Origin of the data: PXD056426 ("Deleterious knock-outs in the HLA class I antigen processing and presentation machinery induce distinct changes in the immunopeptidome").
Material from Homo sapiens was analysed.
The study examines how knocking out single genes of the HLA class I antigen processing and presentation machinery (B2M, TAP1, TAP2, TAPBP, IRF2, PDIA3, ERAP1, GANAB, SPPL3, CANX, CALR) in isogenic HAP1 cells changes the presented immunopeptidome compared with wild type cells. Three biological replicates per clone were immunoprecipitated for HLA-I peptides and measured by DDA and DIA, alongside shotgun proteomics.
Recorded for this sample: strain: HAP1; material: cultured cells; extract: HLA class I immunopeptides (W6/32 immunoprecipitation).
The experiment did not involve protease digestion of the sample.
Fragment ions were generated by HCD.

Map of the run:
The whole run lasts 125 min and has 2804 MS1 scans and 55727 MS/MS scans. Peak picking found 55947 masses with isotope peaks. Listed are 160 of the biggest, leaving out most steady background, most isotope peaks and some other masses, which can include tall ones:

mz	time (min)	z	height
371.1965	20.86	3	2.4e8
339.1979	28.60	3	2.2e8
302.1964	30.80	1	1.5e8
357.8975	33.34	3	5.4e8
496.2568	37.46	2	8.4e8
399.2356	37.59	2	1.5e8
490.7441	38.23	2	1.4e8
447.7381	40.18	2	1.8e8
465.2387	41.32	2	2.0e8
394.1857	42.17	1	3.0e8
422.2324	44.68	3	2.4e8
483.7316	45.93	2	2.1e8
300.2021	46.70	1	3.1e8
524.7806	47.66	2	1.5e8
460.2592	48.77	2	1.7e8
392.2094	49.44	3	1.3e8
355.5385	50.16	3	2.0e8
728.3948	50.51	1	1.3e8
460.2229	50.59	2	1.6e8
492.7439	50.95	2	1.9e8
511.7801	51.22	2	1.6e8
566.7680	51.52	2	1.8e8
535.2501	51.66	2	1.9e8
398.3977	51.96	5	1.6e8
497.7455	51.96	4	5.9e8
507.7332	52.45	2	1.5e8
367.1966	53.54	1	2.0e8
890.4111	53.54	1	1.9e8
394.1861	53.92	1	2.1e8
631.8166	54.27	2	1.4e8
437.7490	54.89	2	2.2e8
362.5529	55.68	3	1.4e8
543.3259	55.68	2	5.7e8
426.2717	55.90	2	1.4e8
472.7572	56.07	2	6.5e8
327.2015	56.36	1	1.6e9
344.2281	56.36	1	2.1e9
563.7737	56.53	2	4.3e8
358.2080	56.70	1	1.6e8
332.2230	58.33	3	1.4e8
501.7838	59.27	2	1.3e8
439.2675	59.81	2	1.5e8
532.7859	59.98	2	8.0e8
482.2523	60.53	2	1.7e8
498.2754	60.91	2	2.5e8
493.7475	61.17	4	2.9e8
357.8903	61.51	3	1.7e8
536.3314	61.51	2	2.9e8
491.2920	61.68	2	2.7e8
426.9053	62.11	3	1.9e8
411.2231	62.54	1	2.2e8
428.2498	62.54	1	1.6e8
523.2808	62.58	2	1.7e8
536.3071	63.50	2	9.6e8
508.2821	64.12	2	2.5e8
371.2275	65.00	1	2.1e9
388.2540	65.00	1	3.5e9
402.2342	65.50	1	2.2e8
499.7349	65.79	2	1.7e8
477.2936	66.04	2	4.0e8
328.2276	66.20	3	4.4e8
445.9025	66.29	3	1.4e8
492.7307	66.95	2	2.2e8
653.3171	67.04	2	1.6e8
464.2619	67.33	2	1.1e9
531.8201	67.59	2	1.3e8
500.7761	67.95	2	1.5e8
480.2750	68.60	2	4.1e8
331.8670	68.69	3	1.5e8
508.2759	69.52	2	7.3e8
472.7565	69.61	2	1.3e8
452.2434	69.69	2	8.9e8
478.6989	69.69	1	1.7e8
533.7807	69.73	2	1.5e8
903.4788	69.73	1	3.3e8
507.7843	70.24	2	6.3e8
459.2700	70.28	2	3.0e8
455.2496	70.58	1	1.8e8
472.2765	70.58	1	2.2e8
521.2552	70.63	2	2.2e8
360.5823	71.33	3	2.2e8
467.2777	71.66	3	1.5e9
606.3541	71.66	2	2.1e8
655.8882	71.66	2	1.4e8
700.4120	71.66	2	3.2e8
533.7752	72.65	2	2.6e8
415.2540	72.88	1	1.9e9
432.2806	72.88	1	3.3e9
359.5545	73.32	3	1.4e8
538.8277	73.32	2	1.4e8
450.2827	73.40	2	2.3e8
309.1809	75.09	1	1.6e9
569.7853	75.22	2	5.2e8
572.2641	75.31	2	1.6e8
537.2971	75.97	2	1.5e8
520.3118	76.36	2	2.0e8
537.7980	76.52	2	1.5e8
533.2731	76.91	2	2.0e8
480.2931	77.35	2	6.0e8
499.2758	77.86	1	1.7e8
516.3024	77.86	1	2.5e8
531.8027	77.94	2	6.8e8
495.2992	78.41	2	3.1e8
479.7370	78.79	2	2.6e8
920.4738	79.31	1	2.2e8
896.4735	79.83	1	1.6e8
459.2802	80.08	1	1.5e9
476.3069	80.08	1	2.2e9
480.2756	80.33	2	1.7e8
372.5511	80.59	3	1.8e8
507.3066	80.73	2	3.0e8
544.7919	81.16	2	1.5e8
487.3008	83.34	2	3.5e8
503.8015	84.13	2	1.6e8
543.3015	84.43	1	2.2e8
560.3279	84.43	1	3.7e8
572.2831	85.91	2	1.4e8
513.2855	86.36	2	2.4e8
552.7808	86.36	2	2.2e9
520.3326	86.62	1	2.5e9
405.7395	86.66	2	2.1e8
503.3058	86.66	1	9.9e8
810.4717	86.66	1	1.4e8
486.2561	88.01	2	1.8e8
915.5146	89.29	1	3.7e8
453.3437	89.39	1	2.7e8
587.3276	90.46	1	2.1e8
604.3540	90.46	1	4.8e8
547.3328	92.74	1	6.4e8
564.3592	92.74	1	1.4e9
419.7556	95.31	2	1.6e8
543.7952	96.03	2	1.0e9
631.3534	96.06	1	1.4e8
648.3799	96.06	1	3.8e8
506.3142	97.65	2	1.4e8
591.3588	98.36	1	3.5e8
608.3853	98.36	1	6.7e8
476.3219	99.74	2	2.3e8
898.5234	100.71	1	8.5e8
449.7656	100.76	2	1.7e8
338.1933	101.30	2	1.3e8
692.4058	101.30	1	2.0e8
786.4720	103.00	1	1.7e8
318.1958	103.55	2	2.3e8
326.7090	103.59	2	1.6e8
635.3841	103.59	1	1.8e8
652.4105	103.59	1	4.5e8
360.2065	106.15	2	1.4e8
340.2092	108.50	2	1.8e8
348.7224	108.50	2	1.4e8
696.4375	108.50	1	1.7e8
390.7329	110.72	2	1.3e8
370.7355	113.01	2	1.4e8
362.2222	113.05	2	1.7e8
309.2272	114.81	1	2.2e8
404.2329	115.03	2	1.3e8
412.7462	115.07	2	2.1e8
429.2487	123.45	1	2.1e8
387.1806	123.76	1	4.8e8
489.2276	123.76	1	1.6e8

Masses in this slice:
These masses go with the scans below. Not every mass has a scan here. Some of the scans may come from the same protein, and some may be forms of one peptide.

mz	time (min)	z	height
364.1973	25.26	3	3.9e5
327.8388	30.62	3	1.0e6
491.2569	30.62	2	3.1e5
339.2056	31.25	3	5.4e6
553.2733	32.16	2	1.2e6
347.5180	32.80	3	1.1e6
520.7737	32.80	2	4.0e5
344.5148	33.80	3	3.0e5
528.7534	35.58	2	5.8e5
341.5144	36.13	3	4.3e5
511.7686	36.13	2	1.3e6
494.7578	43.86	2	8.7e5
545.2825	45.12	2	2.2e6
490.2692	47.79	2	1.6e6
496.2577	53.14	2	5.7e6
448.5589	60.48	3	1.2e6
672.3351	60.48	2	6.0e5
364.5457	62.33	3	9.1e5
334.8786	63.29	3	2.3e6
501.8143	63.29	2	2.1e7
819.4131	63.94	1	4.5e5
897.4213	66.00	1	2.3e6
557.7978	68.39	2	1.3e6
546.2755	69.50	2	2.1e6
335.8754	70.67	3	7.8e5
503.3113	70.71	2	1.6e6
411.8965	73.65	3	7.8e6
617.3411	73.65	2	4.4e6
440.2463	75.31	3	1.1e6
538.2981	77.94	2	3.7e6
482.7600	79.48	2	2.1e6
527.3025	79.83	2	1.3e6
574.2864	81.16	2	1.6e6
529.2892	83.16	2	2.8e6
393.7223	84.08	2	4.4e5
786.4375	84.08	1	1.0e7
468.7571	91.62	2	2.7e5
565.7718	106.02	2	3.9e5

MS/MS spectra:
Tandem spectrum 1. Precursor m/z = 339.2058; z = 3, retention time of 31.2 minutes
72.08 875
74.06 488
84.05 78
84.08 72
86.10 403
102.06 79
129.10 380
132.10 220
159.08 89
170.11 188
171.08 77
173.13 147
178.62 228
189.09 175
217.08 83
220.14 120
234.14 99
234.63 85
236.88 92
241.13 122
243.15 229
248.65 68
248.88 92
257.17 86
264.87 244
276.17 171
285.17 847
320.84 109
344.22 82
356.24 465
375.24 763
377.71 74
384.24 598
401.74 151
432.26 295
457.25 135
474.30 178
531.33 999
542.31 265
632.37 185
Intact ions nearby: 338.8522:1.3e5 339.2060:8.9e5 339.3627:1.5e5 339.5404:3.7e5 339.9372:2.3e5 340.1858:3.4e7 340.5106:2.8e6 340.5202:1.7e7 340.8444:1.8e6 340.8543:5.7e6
Annotated peaks: 375.24 -> y3, 474.30 -> y4, 531.33 -> y5, 632.37 -> y6, 285.17 -> b2, 384.24 -> b3, 243.15 -> b4^2+, 542.31 -> b5, 234.14 -> b4-H2O^2+, 234.63 -> b4-NH3^2+, 257.17 -> a2, 356.24 -> a3, 159.08 -> int. TG, 72.08 -> immonium V, 74.06 -> immonium T, 84.05 -> immonium Q-NH3
Candidate sequences:
1. RQVTGVTRV (prob. 0.99)

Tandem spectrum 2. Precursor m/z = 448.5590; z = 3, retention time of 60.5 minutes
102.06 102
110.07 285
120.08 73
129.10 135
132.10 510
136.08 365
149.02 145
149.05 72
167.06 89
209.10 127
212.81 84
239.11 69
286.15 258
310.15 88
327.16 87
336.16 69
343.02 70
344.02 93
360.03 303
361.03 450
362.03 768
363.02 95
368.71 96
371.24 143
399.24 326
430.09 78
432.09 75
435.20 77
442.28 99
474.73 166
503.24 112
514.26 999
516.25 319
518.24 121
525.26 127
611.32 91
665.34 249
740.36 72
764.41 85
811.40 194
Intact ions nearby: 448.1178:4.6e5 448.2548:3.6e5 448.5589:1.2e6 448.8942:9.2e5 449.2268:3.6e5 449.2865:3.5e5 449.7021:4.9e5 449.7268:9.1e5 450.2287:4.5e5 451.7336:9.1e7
Annotated peaks: 132.10 -> y1, 286.15 -> b2, 399.24 -> b3, 514.26 -> b4, 611.32 -> b5, 740.36 -> b6, 811.40 -> b7, 474.73 -> b8^2+, 525.26 -> b9^2+, 516.25 -> b9-H2O^2+, 371.24 -> a3, 209.10 -> int. AH, 239.11 -> int. HT, 310.15 -> int. AHT, 435.20 -> int. PEAH, 102.06 -> immonium E, 110.07 -> immonium H, 136.08 -> immonium Y
Candidate sequences:
1. RELDPEAHTYI (prob. 0.99)

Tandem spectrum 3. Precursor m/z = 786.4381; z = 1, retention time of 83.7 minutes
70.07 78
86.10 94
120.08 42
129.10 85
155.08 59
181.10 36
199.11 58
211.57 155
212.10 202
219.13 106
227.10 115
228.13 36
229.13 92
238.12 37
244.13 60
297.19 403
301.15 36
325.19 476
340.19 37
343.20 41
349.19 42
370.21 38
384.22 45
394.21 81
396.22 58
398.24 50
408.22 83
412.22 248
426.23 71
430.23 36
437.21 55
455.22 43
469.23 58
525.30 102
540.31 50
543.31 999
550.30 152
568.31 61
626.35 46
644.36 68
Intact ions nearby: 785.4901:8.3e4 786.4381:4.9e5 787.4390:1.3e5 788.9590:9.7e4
Annotated peaks: 219.13 -> y2, 543.31 -> y6, 644.36 -> y7, 244.13 -> b3, 455.22 -> b6, 568.31 -> b7, 525.30 -> y6-H2O, 626.35 -> y7-H2O, 437.21 -> b6-H2O, 550.30 -> b7-H2O, 155.08 -> int. PG, 181.10 -> int. TP-H2O, 199.11 -> int. TP, 212.10 -> int. PGG, 228.13 -> int. GGL, 325.19 -> int. PGGL, 412.22 -> int. PGGLS, 70.07 -> immonium P, 86.10 -> immonium L/I
Candidate sequences:
1. AATPGGLSL (prob. 0.99)

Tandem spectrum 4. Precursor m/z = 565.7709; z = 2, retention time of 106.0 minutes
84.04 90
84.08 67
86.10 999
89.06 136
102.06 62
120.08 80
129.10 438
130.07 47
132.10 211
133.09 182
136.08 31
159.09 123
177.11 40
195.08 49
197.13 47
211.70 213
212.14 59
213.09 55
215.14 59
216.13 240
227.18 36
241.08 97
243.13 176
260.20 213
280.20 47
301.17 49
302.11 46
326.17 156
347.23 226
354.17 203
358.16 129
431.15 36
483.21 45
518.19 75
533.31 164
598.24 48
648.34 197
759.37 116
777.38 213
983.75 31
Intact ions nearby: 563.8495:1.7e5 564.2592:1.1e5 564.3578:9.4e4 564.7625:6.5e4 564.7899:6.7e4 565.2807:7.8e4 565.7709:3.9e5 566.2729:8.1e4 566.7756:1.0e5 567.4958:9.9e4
Annotated peaks: 132.10 -> y1, 260.20 -> y2, 347.23 -> y3, 533.31 -> y4, 648.34 -> y5, 777.38 -> y6, 241.08 -> b2, 354.17 -> b3, 483.21 -> b4, 598.24 -> b5, 759.37 -> y6-H2O, 84.04 -> a1, 213.09 -> a2, 326.17 -> a3, 215.14 -> int. EI-CO, 216.13 -> int. SK, 243.13 -> int. EI, 302.11 -> int. DW, 358.16 -> int. IED, 431.15 -> int. EDW, 518.19 -> int. EDWS, 84.08 -> immonium K-NH3, 86.10 -> immonium L/I, 102.06 -> immonium E, 159.09 -> immonium W
Candidate sequences:
1. [Gln->pyro-Glu]-QEIEDWSKL (prob. 0.99)

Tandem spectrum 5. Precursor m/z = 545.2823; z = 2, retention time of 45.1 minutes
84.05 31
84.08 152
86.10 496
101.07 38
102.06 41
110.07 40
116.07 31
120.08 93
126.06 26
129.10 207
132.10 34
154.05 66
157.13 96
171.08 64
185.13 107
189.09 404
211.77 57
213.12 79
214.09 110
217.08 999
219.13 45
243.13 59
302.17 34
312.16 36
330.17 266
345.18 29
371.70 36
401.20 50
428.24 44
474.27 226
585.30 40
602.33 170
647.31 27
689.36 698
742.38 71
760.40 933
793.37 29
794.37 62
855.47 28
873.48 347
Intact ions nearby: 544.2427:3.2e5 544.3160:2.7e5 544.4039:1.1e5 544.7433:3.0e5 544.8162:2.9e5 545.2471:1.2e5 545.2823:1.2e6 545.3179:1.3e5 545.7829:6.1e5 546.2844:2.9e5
Annotated peaks: 132.10 -> y1, 474.27 -> y4, 602.33 -> y5, 689.36 -> y6, 345.18 -> y6^2+, 760.40 -> y7, 873.48 -> y8, 217.08 -> b2, 330.17 -> b3, 401.20 -> b4, 243.13 -> y2-H2O, 585.30 -> y5-NH3, 742.38 -> y7-H2O, 371.70 -> y7-H2O^2+, 855.47 -> y8-H2O, 428.24 -> y8-H2O^2+, 312.16 -> b3-H2O, 189.09 -> a2, 302.17 -> a3, 157.13 -> int. IA-CO, 185.13 -> int. IA, 84.05 -> immonium E-H2O, 86.10 -> immonium L/I, 101.07 -> immonium Q, 102.06 -> immonium E
Candidate sequences:
1. SEIASQGREL (prob. 0.99)

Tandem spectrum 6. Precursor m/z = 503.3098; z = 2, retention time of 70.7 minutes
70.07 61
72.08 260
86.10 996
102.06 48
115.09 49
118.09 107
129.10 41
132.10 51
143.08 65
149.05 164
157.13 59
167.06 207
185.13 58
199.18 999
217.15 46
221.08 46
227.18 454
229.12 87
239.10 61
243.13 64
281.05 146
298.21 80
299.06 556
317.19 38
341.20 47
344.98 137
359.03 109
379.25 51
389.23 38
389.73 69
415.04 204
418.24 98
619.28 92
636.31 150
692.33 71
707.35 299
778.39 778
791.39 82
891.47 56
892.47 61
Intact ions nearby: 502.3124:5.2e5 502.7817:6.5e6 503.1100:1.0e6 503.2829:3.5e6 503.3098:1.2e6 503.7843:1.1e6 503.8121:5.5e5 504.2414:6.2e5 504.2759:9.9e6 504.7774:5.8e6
Annotated peaks: 118.09 -> y1, 379.25 -> b3, 229.12 -> y2-H2O, 70.07 -> immonium P, 72.08 -> immonium V, 86.10 -> immonium L/I, 102.06 -> immonium E
Candidate sequences:
1. KLHPGLLEV (prob. 0.85)
2. something else (prob. 0.15)

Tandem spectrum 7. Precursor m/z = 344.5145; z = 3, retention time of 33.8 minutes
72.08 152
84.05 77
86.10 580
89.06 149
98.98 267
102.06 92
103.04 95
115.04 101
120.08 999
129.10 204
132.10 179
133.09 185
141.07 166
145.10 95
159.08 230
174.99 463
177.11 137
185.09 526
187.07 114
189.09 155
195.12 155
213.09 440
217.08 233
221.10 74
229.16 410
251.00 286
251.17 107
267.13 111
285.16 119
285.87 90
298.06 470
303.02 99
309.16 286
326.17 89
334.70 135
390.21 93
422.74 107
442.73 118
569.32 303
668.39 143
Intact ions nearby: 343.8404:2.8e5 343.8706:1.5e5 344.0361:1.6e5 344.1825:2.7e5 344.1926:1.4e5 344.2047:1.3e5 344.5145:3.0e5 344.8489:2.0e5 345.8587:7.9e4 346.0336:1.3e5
Annotated peaks: 569.32 -> y5, 285.16 -> y5^2+, 668.39 -> y6, 334.70 -> y6^2+, 442.73 -> y8^2+, 390.21 -> y7-H2O^2+, 72.08 -> immonium V, 84.05 -> immonium E-H2O, 102.06 -> immonium E, 120.08 -> immonium F
Candidate sequences:
1. FSEVGHRTV (prob. 0.90)

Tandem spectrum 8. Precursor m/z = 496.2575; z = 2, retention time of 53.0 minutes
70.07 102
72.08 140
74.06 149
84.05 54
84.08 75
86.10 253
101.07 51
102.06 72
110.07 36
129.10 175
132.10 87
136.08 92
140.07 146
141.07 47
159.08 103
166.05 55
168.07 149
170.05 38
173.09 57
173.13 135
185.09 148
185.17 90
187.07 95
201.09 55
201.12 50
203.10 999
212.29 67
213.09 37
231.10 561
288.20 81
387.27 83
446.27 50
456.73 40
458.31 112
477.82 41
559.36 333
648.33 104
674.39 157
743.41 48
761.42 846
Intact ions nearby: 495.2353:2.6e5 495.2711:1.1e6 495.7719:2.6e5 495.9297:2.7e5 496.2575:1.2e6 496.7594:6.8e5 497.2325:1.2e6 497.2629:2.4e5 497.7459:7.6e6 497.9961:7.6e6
Annotated peaks: 132.10 -> y1, 288.20 -> y2, 387.27 -> y3, 458.31 -> y4, 559.36 -> y5, 674.39 -> y6, 761.42 -> y7, 231.10 -> b2, 743.41 -> y7-H2O, 213.09 -> b2-H2O, 74.06 -> a1, 203.10 -> a2, 173.09 -> int. TA, 72.08 -> immonium V, 84.05 -> immonium E-H2O, 86.10 -> immonium L/I, 102.06 -> immonium E
Candidate sequences:
1. TESDTAVRL (prob. 0.99)

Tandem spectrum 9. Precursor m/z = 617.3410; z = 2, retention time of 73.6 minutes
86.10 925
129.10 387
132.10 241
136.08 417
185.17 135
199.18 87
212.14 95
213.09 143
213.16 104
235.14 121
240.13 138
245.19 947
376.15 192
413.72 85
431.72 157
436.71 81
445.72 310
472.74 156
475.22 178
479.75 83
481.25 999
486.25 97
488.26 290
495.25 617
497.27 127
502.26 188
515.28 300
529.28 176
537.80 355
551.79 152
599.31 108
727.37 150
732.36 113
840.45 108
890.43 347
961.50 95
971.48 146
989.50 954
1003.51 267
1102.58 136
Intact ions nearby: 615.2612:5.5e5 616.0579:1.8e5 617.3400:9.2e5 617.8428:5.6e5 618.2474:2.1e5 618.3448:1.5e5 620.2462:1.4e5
Annotated peaks: 132.10 -> y1, 245.19 -> y2, 515.28 -> b4, 727.37 -> b6, 890.43 -> b7, 445.72 -> b7^2+, 989.50 -> b8, 495.25 -> b8^2+, 1102.58 -> b9, 551.79 -> b9^2+, 240.13 -> b2-H2O, 497.27 -> b4-H2O, 436.71 -> b7-H2O^2+, 971.48 -> b8-H2O, 486.25 -> b8-H2O^2+, 961.50 -> a8, 185.17 -> int. VL-CO, 213.09 -> int. PD, 213.16 -> int. VL, 376.15 -> int. PDY, 475.22 -> int. PDYV, 86.10 -> immonium L/I, 136.08 -> immonium Y
Candidate sequences:
1. KEKEPDYVLL (prob. 0.99)

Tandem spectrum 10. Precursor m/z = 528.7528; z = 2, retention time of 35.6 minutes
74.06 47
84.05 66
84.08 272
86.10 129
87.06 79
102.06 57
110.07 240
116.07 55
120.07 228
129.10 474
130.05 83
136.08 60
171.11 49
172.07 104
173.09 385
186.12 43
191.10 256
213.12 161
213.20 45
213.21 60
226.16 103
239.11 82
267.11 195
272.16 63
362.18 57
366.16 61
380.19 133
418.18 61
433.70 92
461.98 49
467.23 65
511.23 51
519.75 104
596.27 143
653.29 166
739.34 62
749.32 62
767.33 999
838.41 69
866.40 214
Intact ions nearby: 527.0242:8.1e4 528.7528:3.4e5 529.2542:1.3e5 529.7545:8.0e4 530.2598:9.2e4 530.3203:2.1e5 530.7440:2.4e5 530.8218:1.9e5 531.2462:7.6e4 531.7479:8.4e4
Annotated peaks: 120.07 -> y1, 191.10 -> y2, 267.11 -> b2, 380.19 -> b3, 467.23 -> b4, 596.27 -> b5, 653.29 -> b6, 767.33 -> b7, 866.40 -> b8, 433.70 -> b8^2+, 102.06 -> y1-H2O, 173.09 -> y2-H2O, 272.16 -> y3-H2O, 362.18 -> b3-H2O, 749.32 -> b7-H2O, 239.11 -> a2, 739.34 -> a7, 838.41 -> a8, 519.75 -> parent-H2O^2+, 171.11 -> int. VA, 172.07 -> int. GN, 74.06 -> immonium T, 84.05 -> immonium E-H2O, 86.10 -> immonium L/I, 87.06 -> immonium N, 110.07 -> immonium H
Candidate sequences:
1. HEISEGNVAT (prob. 0.99)

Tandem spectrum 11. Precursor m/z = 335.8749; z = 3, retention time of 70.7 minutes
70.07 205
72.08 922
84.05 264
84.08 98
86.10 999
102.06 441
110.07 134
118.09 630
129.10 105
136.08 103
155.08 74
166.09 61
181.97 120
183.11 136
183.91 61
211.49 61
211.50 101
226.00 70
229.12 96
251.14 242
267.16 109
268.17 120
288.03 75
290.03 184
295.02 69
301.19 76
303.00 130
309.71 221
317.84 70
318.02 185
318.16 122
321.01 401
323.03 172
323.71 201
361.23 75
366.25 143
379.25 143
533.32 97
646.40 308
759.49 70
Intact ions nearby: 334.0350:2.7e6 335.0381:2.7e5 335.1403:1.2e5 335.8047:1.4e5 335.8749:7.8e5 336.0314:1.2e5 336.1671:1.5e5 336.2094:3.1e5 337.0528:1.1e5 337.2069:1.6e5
Annotated peaks: 118.09 -> y1, 379.25 -> b3, 533.32 -> b5, 267.16 -> b5^2+, 646.40 -> b6, 323.71 -> b6^2+, 759.49 -> b7, 229.12 -> y2-H2O, 361.23 -> b3-H2O, 155.08 -> int. PG, 268.17 -> int. PGL, 70.07 -> immonium P, 72.08 -> immonium V, 84.05 -> immonium E-H2O, 84.08 -> immonium K-NH3, 86.10 -> immonium L/I, 102.06 -> immonium E, 110.07 -> immonium H
Candidate sequences:
1. KLHPGLLEV (prob. 0.99)

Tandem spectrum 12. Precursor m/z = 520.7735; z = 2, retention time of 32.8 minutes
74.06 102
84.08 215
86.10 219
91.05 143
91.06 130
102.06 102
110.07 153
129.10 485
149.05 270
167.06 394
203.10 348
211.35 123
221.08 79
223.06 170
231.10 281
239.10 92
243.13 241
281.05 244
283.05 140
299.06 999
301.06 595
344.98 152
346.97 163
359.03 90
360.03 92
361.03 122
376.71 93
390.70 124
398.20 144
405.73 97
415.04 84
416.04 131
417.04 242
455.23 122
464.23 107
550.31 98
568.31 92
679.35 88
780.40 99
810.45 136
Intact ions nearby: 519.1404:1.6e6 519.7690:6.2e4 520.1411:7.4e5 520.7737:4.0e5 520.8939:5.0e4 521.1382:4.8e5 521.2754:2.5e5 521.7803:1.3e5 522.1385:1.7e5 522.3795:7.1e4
Annotated peaks: 398.20 -> y3, 568.31 -> y5, 810.45 -> y7, 405.73 -> y7^2+, 231.10 -> b2, 780.40 -> b7, 390.70 -> b7^2+, 455.23 -> b8^2+, 243.13 -> y2-H2O, 74.06 -> a1, 203.10 -> a2, 84.08 -> immonium K-NH3, 86.10 -> immonium L/I, 102.06 -> immonium E, 110.07 -> immonium H
Candidate sequences:
1. TENKGIHEL (prob. 0.99)

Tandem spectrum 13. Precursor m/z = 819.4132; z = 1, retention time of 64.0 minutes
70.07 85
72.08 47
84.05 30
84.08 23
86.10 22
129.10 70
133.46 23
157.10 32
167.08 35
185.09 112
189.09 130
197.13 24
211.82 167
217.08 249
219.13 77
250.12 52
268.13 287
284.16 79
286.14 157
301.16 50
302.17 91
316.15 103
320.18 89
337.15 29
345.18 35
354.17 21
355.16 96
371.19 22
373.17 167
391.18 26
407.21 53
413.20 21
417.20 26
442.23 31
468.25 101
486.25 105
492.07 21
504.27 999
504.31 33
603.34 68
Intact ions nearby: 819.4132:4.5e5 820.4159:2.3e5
Annotated peaks: 219.13 -> y2, 320.18 -> y3, 407.21 -> y4, 504.27 -> y5, 603.34 -> y6, 217.08 -> b2, 316.15 -> b3, 413.20 -> b4, 302.17 -> y3-H2O, 486.25 -> y5-H2O, 189.09 -> a2, 157.10 -> int. PS-CO, 167.08 -> int. PS-H2O, 185.09 -> int. PS, 197.13 -> int. VP, 268.13 -> int. PST-H2O, 284.16 -> int. VPS, 286.14 -> int. PST, 373.17 -> int. PSTS, 70.07 -> immonium P, 72.08 -> immonium V, 84.05 -> immonium E-H2O, 86.10 -> immonium L/I
Candidate sequences:
1. SEVPSTSL (prob. 0.95)

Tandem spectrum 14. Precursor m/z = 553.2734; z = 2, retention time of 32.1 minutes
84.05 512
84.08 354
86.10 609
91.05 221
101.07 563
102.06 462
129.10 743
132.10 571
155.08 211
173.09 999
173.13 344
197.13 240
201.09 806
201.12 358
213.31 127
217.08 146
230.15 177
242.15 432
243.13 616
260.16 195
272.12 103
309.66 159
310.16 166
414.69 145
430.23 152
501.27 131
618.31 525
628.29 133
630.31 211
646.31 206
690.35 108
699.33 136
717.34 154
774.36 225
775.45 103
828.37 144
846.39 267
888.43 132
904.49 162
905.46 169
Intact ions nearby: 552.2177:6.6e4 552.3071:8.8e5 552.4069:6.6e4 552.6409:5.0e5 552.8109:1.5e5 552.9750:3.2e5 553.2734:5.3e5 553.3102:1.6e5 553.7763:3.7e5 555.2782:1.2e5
Annotated peaks: 132.10 -> y1, 260.16 -> y2, 905.46 -> y8, 201.09 -> b2, 430.23 -> b4, 501.27 -> b5, 630.31 -> b6, 717.34 -> b7, 846.39 -> b8, 242.15 -> y2-H2O, 243.13 -> y2-NH3, 888.43 -> y8-NH3, 699.33 -> b7-H2O, 828.37 -> b8-H2O, 414.69 -> b8-H2O^2+, 173.09 -> a2, 217.08 -> int. ES, 230.15 -> int. TK, 84.05 -> immonium E-H2O, 84.08 -> immonium K-NH3, 86.10 -> immonium L/I, 101.07 -> immonium Q, 102.06 -> immonium E
Candidate sequences:
1. AETKAESEQL (prob. 0.99)

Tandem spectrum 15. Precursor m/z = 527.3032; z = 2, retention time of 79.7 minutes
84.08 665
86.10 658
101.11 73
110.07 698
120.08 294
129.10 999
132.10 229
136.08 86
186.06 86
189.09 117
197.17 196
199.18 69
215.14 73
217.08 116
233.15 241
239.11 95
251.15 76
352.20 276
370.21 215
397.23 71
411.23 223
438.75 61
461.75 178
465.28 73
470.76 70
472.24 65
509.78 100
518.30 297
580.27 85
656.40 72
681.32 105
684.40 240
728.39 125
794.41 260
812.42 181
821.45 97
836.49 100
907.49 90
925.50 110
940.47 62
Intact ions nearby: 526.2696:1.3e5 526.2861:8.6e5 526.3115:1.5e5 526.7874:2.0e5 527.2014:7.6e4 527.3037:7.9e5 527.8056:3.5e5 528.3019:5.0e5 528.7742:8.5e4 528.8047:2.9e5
Annotated peaks: 132.10 -> y1, 233.15 -> y2, 370.21 -> y3, 812.42 -> y7, 925.50 -> y8, 472.24 -> b4, 684.40 -> b6, 821.45 -> b7, 411.23 -> b7^2+, 461.75 -> b8^2+, 215.14 -> y2-H2O, 352.20 -> y3-H2O, 465.28 -> y4-H2O, 794.41 -> y7-H2O, 907.49 -> y8-H2O, 101.11 -> a1, 656.40 -> a6, 518.30 -> parent-H2O^2+, 239.11 -> int. HT, 251.15 -> int. LH, 84.08 -> immonium K-NH3, 86.10 -> immonium L/I, 110.07 -> immonium H
Candidate sequences:
1. KIDDVLHTL (prob. 0.95)

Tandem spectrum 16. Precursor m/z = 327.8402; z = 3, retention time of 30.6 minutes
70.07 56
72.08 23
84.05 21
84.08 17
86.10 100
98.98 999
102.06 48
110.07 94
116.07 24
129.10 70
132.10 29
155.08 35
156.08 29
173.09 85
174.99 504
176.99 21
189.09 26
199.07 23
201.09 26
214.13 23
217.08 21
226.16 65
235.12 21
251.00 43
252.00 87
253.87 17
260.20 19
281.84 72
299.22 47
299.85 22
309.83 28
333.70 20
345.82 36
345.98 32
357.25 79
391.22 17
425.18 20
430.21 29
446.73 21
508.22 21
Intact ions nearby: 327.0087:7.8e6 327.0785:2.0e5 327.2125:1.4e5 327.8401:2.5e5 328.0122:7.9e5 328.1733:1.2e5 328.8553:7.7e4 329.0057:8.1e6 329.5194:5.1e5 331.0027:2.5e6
Annotated peaks: 132.10 -> y1, 260.20 -> y2, 357.25 -> y3, 333.70 -> y6^2+, 391.22 -> y7^2+, 201.09 -> b2, 446.73 -> y8-H2O^2+, 173.09 -> a2, 70.07 -> immonium P, 84.05 -> immonium E-H2O, 84.08 -> immonium K-NH3, 86.10 -> immonium L/I, 102.06 -> immonium E, 110.07 -> immonium H
Candidate sequences:
1. AEDTAHPKL (prob. 0.98)

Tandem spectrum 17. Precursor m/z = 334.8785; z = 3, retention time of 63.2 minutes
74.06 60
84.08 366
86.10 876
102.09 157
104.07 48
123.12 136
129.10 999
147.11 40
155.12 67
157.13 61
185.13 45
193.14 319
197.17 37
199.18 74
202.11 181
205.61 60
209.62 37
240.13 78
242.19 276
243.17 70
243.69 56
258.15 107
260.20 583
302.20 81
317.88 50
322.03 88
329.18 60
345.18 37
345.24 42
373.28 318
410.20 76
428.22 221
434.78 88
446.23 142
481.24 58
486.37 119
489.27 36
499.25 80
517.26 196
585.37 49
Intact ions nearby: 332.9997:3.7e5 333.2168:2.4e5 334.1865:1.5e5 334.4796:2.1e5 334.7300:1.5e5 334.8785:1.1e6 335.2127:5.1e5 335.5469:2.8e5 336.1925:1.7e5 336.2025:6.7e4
Annotated peaks: 260.20 -> y2, 373.28 -> y3, 486.37 -> y4, 243.69 -> y4^2+, 258.15 -> b2, 345.18 -> b3, 446.23 -> b4, 517.26 -> b5, 242.19 -> y2-H2O, 243.17 -> y2-NH3, 240.13 -> b2-H2O, 428.22 -> b4-H2O, 499.25 -> b5-H2O, 489.27 -> a5, 157.13 -> int. AI-CO, 185.13 -> int. AI, 74.06 -> immonium T, 84.08 -> immonium K-NH3, 86.10 -> immonium L/I
Candidate sequences:
1. KESTAIIKL (prob. 0.99)

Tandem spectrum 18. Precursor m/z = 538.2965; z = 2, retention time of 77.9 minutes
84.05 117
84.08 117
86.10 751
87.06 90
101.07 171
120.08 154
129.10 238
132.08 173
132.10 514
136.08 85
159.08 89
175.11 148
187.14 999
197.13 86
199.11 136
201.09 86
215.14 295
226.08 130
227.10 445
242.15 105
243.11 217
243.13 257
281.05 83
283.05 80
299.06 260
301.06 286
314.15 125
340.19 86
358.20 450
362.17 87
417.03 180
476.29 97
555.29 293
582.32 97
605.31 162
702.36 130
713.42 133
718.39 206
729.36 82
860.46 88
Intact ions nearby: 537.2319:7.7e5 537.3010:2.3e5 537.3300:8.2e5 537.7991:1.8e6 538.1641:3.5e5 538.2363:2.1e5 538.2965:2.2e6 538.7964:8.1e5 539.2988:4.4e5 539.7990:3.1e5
Annotated peaks: 132.10 -> y1, 358.20 -> y3, 243.11 -> b2, 314.15 -> b3, 605.31 -> b5, 718.39 -> b6, 243.13 -> y2-H2O, 340.19 -> y3-H2O, 226.08 -> b2-NH3, 87.06 -> a1, 476.29 -> int. AKYI, 84.05 -> immonium E-H2O, 84.08 -> immonium K-NH3, 86.10 -> immonium L/I, 101.07 -> immonium Q, 136.08 -> immonium Y
Candidate sequences:
1. NQAKYIPEL (prob. 0.99)

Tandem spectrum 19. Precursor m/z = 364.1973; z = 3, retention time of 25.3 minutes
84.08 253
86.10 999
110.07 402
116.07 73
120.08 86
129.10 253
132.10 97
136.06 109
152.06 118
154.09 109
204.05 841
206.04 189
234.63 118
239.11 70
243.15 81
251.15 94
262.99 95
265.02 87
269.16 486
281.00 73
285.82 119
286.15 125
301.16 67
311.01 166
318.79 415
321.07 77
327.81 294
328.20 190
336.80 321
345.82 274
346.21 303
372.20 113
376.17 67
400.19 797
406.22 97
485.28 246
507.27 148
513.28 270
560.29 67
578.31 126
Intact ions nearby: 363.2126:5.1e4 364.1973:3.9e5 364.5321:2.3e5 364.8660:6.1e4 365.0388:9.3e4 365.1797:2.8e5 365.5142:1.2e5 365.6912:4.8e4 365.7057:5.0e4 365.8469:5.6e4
Annotated peaks: 132.10 -> y1, 269.16 -> y2, 406.22 -> y3, 507.27 -> y4, 578.31 -> y5, 286.15 -> b2, 400.19 -> b3, 513.28 -> b4, 251.15 -> y2-H2O, 560.29 -> y5-H2O, 372.20 -> a3, 485.28 -> a4, 239.11 -> int. TH, 376.17 -> int. THH, 86.10 -> immonium L/I, 110.07 -> immonium H
Candidate sequences:
1. RENIATHHL (prob. 0.99)

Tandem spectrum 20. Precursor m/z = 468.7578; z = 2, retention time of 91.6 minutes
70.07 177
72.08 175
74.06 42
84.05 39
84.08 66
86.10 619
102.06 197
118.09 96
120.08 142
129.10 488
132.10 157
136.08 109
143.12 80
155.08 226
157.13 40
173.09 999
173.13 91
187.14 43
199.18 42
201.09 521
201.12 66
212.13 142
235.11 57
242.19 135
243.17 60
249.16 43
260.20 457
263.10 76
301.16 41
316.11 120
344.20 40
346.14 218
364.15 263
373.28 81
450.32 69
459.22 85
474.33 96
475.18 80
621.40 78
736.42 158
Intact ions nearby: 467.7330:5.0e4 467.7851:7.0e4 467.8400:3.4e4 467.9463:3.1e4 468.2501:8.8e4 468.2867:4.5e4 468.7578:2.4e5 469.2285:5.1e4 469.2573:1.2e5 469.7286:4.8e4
Annotated peaks: 132.10 -> y1, 260.20 -> y2, 373.28 -> y3, 474.33 -> y4, 621.40 -> y5, 736.42 -> y6, 201.09 -> b2, 316.11 -> b3, 242.19 -> y2-H2O, 243.17 -> y2-NH3, 173.09 -> a2, 235.11 -> int. DF-CO, 263.10 -> int. DF, 346.14 -> int. DFT-H2O, 364.15 -> int. DFT, 74.06 -> immonium T, 84.05 -> immonium E-H2O, 84.08 -> immonium K-NH3, 86.10 -> immonium L/I, 102.06 -> immonium E, 120.08 -> immonium F
Candidate sequences:
1. AEDFTIKL (prob. 0.99)

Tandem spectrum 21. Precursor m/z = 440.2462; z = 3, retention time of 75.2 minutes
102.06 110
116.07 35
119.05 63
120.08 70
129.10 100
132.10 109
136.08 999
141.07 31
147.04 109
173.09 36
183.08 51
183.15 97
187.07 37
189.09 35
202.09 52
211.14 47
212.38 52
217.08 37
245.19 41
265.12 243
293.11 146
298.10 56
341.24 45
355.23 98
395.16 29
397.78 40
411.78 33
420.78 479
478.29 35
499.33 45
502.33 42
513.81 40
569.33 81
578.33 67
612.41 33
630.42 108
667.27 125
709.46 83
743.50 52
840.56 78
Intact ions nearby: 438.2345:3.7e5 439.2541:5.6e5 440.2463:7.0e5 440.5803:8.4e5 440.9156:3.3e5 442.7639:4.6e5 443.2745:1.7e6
Annotated peaks: 132.10 -> y1, 245.19 -> y2, 502.33 -> y4, 630.42 -> y5, 743.50 -> y6, 840.56 -> y7, 420.78 -> y7^2+, 478.29 -> y8^2+, 513.81 -> y9^2+, 578.33 -> y10^2+, 293.11 -> b2, 612.41 -> y5-H2O, 411.78 -> y7-H2O^2+, 569.33 -> y10-H2O^2+, 265.12 -> a2, 183.15 -> int. PL-CO, 187.07 -> int. AD, 211.14 -> int. PL, 499.33 -> int. LKKE, 709.46 -> int. PLKKEL, 102.06 -> immonium E, 136.08 -> immonium Y
Candidate sequences:
1. YEADPLKKELL (prob. 0.99)

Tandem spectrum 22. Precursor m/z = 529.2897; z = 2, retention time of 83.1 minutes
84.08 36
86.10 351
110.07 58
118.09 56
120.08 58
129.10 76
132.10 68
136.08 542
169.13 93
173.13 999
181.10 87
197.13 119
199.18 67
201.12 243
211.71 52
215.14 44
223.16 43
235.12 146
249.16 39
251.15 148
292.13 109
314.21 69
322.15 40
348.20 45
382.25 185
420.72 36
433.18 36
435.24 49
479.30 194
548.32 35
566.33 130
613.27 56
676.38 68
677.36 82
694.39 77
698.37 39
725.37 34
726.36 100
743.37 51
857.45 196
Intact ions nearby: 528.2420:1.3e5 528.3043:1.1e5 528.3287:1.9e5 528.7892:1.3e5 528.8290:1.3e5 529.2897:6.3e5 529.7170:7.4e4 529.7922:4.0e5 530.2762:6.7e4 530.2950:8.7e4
Annotated peaks: 132.10 -> y1, 382.25 -> y3, 479.30 -> y4, 566.33 -> y5, 694.39 -> y6, 857.45 -> y7, 201.12 -> b2, 548.32 -> y5-H2O, 676.38 -> y6-H2O, 677.36 -> y6-NH3, 420.72 -> y7-NH3^2+, 173.13 -> a2, 223.16 -> int. HL-CO, 235.12 -> int. PH, 251.15 -> int. HL, 292.13 -> int. YQ, 322.15 -> int. SPH, 348.20 -> int. PHL, 435.24 -> int. SPHL, 86.10 -> immonium L/I, 110.07 -> immonium H, 136.08 -> immonium Y
Candidate sequences:
1. SLYQSPHLL (prob. 0.99)

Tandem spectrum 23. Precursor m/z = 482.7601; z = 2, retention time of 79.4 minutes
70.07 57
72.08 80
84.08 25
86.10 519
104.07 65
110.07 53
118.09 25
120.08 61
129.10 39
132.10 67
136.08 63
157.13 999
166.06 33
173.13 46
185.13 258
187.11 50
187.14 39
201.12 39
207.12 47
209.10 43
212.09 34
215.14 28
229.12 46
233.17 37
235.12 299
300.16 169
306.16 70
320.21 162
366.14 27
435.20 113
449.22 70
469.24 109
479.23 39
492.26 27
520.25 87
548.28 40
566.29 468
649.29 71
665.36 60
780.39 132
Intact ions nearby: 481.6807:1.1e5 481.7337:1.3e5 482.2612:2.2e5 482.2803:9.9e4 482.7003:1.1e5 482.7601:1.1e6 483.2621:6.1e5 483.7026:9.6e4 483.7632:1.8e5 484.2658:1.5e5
Annotated peaks: 132.10 -> y1, 469.24 -> y4, 566.29 -> y5, 665.36 -> y6, 780.39 -> y7, 185.13 -> b2, 300.16 -> b3, 548.28 -> y5-H2O, 157.13 -> a2, 201.12 -> int. LD-CO, 207.12 -> int. PH-CO, 209.10 -> int. HA, 229.12 -> int. LD, 235.12 -> int. PH, 306.16 -> int. PHA, 435.20 -> int. PHAE, 449.22 -> int. DVPH, 70.07 -> immonium P, 72.08 -> immonium V, 86.10 -> immonium L/I, 110.07 -> immonium H
Candidate sequences:
1. ALDVPHAEL (prob. 0.99)

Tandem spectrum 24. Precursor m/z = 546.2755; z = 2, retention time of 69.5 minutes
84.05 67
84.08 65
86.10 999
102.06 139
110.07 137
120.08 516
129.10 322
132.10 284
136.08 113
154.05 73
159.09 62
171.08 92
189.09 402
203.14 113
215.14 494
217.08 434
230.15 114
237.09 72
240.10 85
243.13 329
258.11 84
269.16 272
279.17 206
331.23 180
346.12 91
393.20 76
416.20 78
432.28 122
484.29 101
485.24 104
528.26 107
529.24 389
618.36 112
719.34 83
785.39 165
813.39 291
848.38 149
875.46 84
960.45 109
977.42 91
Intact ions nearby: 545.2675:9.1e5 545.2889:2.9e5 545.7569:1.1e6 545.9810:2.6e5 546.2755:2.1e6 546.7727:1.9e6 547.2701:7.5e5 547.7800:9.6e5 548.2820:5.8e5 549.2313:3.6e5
Annotated peaks: 132.10 -> y1, 203.14 -> y2, 331.23 -> y3, 432.28 -> y4, 618.36 -> y5, 875.46 -> y7, 217.08 -> b2, 346.12 -> b3, 960.45 -> b8, 189.09 -> a2, 416.20 -> int. QWT, 84.05 -> immonium E-H2O, 84.08 -> immonium K-NH3, 86.10 -> immonium L/I, 102.06 -> immonium E, 159.09 -> immonium W
Candidate sequences:
1. SEEQWTKAL (prob. 0.99)

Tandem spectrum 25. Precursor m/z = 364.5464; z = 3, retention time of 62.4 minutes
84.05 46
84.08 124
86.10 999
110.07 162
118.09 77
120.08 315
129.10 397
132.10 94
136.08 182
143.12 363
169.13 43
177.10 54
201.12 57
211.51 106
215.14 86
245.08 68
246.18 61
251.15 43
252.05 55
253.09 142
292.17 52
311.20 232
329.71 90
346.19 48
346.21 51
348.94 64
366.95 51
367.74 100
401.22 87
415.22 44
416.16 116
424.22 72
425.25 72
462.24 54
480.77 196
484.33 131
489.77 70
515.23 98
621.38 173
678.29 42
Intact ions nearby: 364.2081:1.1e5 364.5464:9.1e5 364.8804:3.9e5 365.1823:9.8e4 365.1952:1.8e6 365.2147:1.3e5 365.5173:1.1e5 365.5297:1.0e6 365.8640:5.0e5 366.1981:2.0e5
Annotated peaks: 132.10 -> y1, 484.33 -> y4, 621.38 -> y5, 311.20 -> y5^2+, 367.74 -> y6^2+, 425.25 -> y7^2+, 489.77 -> y8^2+, 480.77 -> b8^2+, 215.14 -> a2, 245.08 -> int. ED, 251.15 -> int. IH, 84.05 -> immonium E-H2O, 86.10 -> immonium L/I, 110.07 -> immonium H
Candidate sequences:
1. LEDIHRPVL (prob. 0.99)

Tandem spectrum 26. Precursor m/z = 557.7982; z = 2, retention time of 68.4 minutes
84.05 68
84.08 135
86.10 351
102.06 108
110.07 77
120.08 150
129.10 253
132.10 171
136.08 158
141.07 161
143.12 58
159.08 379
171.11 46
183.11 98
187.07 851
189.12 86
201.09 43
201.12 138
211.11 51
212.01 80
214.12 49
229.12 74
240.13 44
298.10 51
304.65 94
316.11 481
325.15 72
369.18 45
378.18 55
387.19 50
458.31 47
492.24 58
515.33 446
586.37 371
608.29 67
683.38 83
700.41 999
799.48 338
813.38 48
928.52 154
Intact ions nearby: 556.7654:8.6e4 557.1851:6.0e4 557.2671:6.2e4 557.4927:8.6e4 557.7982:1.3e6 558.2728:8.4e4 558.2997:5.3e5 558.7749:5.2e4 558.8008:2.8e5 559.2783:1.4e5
Annotated peaks: 132.10 -> y1, 189.12 -> y2, 458.31 -> y4, 515.33 -> y5, 586.37 -> y6, 700.41 -> y7, 799.48 -> y8, 928.52 -> y9, 187.07 -> b2, 316.11 -> b3, 813.38 -> b8, 171.11 -> y2-H2O, 683.38 -> y7-NH3, 298.10 -> b3-H2O, 159.08 -> a2, 201.12 -> int. EV-CO, 211.11 -> int. EV-H2O, 214.12 -> int. VN, 229.12 -> int. EV, 84.05 -> immonium E-H2O, 86.10 -> immonium L/I, 102.06 -> immonium E
Candidate sequences:
1. GEEVNAGRIGL (prob. 0.99)

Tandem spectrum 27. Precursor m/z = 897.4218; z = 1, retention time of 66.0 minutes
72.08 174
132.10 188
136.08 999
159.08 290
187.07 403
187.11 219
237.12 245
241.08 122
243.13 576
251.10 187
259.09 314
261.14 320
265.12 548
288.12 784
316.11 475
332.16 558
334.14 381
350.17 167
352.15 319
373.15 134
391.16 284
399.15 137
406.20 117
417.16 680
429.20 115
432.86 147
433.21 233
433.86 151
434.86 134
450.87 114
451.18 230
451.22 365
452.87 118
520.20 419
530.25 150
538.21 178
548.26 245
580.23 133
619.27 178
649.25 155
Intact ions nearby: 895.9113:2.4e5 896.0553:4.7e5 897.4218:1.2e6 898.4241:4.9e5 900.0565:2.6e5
Annotated peaks: 132.10 -> y1, 261.14 -> y2, 548.26 -> y5, 187.11 -> b2, 350.17 -> b3, 451.22 -> b4, 243.13 -> y2-H2O, 429.20 -> y4-H2O, 530.25 -> y5-H2O, 433.21 -> b4-H2O, 619.27 -> b6-H2O, 288.12 -> int. TGE, 316.11 -> int. GEE, 334.14 -> int. SYT-H2O, 352.15 -> int. SYT, 417.16 -> int. TGEE, 451.18 -> int. YTGE, 72.08 -> immonium V, 136.08 -> immonium Y
Candidate sequences:
1. VSYTGEEL (prob. 0.99)

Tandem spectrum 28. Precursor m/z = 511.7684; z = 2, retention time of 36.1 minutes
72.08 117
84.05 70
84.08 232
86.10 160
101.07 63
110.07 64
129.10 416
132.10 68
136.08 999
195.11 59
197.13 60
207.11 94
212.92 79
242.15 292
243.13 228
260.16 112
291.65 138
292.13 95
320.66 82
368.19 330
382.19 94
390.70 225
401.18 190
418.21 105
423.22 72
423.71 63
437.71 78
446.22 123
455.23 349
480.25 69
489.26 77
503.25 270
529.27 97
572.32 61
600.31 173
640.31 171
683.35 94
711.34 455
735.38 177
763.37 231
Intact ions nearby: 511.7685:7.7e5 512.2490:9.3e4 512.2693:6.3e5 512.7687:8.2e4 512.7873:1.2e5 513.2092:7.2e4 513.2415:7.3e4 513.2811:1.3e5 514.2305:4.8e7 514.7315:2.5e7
Annotated peaks: 132.10 -> y1, 260.16 -> y2, 401.18 -> b3, 529.27 -> b4, 600.31 -> b5, 763.37 -> b6, 382.19 -> b6^2+, 446.22 -> b7^2+, 242.15 -> y2-H2O, 243.13 -> y2-NH3, 291.65 -> b5-H2O^2+, 437.71 -> b7-NH3^2+, 572.32 -> a5, 735.38 -> a6, 503.25 -> parent-NH3^2+, 292.13 -> int. YQ, 84.05 -> immonium E-H2O, 84.08 -> immonium K-NH3, 86.10 -> immonium L/I, 101.07 -> immonium Q, 136.08 -> immonium Y
Candidate sequences:
1. REDKAYQL (prob. 0.99)

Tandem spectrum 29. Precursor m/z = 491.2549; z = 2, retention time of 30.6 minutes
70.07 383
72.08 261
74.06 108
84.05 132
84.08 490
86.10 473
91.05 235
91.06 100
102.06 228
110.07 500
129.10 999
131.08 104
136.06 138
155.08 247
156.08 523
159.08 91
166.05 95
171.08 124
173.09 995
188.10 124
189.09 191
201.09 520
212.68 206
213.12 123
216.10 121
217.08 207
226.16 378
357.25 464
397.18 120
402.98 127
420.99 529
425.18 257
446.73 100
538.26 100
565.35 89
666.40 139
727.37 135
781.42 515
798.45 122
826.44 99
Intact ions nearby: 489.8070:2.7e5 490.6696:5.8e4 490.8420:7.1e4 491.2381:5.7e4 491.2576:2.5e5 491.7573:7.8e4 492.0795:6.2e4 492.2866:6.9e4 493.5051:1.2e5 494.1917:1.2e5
Annotated peaks: 357.25 -> y3, 565.35 -> y5, 666.40 -> y6, 781.42 -> y7, 201.09 -> b2, 446.73 -> y8-H2O^2+, 173.09 -> a2, 425.18 -> int. DTAH, 70.07 -> immonium P, 74.06 -> immonium T, 84.05 -> immonium E-H2O, 84.08 -> immonium K-NH3, 86.10 -> immonium L/I, 102.06 -> immonium E, 110.07 -> immonium H
Candidate sequences:
1. AEDTAHPKL (prob. 0.99)

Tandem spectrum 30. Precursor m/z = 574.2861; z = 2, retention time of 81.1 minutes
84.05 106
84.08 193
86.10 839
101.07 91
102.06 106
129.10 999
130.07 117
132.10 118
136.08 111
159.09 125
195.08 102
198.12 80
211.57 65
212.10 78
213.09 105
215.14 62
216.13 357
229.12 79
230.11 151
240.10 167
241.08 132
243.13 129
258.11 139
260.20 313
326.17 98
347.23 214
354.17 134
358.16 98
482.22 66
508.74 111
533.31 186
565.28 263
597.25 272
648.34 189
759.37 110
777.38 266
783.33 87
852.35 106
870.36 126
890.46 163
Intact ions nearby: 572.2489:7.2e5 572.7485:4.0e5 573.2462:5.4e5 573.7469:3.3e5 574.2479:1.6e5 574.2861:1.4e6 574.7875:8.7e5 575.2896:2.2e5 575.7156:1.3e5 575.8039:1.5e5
Against scan 4, the neutral mass is about 17.03 Da heavier. Shared peaks include scan 4's y1, y2, y3, y4, y5 and y6. Shifted by that mass: that scan's b2 to 258.11.
Annotated peaks: 132.10 -> y1, 260.20 -> y2, 347.23 -> y3, 533.31 -> y4, 648.34 -> y5, 777.38 -> y6, 890.46 -> y7, 258.11 -> b2, 508.74 -> b8^2+, 759.37 -> y6-H2O, 240.10 -> b2-H2O, 241.08 -> b2-NH3, 354.17 -> b3-NH3, 482.22 -> b4-H2O, 597.25 -> b5-H2O, 783.33 -> b6-H2O, 870.36 -> b7-H2O, 101.07 -> a1, 230.11 -> a2, 565.28 -> parent-H2O^2+, 198.12 -> int. SK-H2O, 215.14 -> int. EI-CO, 216.13 -> int. SK, 243.13 -> int. EI, 358.16 -> int. IED, 84.05 -> immonium E-H2O, 84.08 -> immonium K-NH3, 86.10 -> immonium L/I, 102.06 -> immonium E, 159.09 -> immonium W
Candidate sequences:
1. QEIEDWSKL (prob. 0.99)

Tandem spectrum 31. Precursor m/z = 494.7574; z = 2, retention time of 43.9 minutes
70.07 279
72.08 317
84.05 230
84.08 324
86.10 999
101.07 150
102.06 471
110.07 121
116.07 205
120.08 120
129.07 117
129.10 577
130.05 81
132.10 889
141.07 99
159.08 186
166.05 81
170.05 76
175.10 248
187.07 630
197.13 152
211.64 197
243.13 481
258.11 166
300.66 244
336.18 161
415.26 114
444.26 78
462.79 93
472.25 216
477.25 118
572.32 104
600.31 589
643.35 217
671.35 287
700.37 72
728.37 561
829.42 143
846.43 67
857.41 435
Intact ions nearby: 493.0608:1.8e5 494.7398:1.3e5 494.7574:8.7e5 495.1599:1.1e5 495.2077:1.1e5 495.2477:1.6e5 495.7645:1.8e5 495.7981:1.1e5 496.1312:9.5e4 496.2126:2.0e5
Annotated peaks: 132.10 -> y1, 472.25 -> b4, 600.31 -> b5, 300.66 -> b5^2+, 671.35 -> b6, 336.18 -> b6^2+, 728.37 -> b7, 857.41 -> b8, 243.13 -> y2-H2O, 444.26 -> a4, 572.32 -> a5, 643.35 -> a6, 700.37 -> a7, 829.42 -> a8, 129.07 -> int. AG, 159.08 -> int. GE-CO, 187.07 -> int. GE, 258.11 -> int. AGE, 72.08 -> immonium V, 84.05 -> immonium E-H2O, 86.10 -> immonium L/I, 101.07 -> immonium Q, 102.06 -> immonium E
Candidate sequences:
1. RESVQAGEL (prob. 0.99)

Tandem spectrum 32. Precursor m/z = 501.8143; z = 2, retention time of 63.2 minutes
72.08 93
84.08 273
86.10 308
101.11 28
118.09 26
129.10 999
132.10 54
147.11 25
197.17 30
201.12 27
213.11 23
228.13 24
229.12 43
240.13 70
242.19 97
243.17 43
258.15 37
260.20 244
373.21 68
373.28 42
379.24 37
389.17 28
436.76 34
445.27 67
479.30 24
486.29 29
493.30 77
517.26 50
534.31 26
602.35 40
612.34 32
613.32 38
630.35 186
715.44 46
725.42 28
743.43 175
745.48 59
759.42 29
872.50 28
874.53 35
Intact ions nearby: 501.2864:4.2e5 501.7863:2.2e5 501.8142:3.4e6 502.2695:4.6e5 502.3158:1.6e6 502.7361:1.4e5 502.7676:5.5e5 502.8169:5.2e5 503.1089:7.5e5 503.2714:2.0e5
Same neutral mass as scan 17, at another charge and at about the same time. The peaks in common include scan 17's b2, b5, y2 and y3.
Annotated peaks: 132.10 -> y1, 260.20 -> y2, 373.28 -> y3, 745.48 -> y7, 874.53 -> y8, 258.15 -> b2, 517.26 -> b5, 630.35 -> b6, 743.43 -> b7, 242.19 -> y2-H2O, 243.17 -> y2-NH3, 240.13 -> b2-H2O, 612.34 -> b6-H2O, 613.32 -> b6-NH3, 725.42 -> b7-H2O, 101.11 -> a1, 602.35 -> a6, 715.44 -> a7, 493.30 -> parent-NH3^2+, 373.21 -> int. STAI, 389.17 -> int. ESTA, 84.08 -> immonium K-NH3, 86.10 -> immonium L/I
Candidate sequences:
1. KESTAIIKL (prob. 0.99)

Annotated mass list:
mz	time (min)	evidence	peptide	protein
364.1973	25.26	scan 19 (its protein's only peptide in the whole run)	RENIATHHL	HTT (rests on one peptide)
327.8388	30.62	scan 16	AEDTAHPKL	TRIM4
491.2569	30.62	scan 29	AEDTAHPKL	TRIM4
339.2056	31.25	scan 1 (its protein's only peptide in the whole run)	RQVTGVTRV	NACA (rests on one peptide)
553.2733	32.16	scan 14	AETKAESEQL	ROCK1
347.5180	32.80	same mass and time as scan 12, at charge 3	TENKGIHEL	BRD8
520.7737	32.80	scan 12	TENKGIHEL	BRD8
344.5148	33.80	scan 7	FSEVGHRTV	RADIL
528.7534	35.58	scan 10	HEISEGNVAT	SMARCC1
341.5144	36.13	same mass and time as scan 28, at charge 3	REDKAYQL	AFDN
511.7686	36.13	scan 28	REDKAYQL	AFDN
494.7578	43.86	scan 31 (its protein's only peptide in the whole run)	RESVQAGEL	SETD6 (rests on one peptide)
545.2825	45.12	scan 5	SEIASQGREL	UFSP2
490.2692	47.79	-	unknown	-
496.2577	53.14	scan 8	TESDTAVRL	ROCK1
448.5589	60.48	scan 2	RELDPEAHTYI	MAGEE1
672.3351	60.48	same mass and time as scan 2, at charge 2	RELDPEAHTYI	MAGEE1
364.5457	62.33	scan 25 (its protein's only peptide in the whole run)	LEDIHRPVL	ZNF202 (rests on one peptide)
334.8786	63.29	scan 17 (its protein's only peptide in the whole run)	KESTAIIKL	RRAGD (rests on one peptide)
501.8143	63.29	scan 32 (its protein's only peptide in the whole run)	KESTAIIKL	RRAGD (rests on one peptide)
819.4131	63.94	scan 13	SEVPSTSL	MAGEE1
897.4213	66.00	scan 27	VSYTGEEL	BRD8
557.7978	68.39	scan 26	GEEVNAGRIGL	FLVCR1 (or a close relative)
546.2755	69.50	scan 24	SEEQWTKAL	BECN1
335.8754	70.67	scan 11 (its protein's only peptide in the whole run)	KLHPGLLEV	TOR3A (rests on one peptide)
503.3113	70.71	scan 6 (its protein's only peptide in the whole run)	KLHPGLLEV	TOR3A (rests on one peptide)
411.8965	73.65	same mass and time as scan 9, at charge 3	KEKEPDYVLL	STAU2
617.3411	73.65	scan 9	KEKEPDYVLL	STAU2
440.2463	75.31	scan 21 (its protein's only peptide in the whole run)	YEADPLKKELL	GSTCD (rests on one peptide)
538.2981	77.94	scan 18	NQAKYIPEL	NCAPD3
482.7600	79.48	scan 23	ALDVPHAEL	PASK
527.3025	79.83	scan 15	KIDDVLHTL	AFDN
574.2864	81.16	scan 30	QEIEDWSKL	MIA3
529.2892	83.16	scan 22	SLYQSPHLL	RADIL
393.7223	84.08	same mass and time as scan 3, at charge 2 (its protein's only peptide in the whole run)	AATPGGLSL	EN1 (rests on one peptide)
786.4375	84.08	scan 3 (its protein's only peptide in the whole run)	AATPGGLSL	EN1 (rests on one peptide)
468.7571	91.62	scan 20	AEDFTIKL	PASK
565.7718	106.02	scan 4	[Gln->pyro-Glu]-QEIEDWSKL	MIA3

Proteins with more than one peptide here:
- Scans 2 and 13: 2 peptides of Melanoma-associated antigen E1 (MAGEE1, Q9HCI5). These scans cover residues 157-164 and 549-559 of its 957 residues.
- Scans 7 and 22: 2 peptides of Ras-associating and dilute domain-containing protein (RADIL, Q96JH8). These scans cover residues 244-252 and 329-337 of its 1075 residues.
- Scans 8 and 14: 2 peptides of Rho-associated protein kinase 1 (ROCK1, Q13464). These scans cover residues 556-564 and 895-904 of its 1354 residues.
- Scans 12 and 27: 2 peptides of Bromodomain-containing protein 8 (BRD8, Q9H0E9). These scans cover residues 404-411 and 490-498 of its 1235 residues.
- Scans 15 and 28: 2 peptides of Afadin (AFDN, P55196). These scans cover residues 758-766 and 1280-1287 of its 1824 residues.
- Scans 20 and 23: 2 peptides of PAS domain-containing serine/threonine-protein kinase (PASK, Q96RG2). These scans cover residues 674-682 and 1137-1144 of its 1323 residues.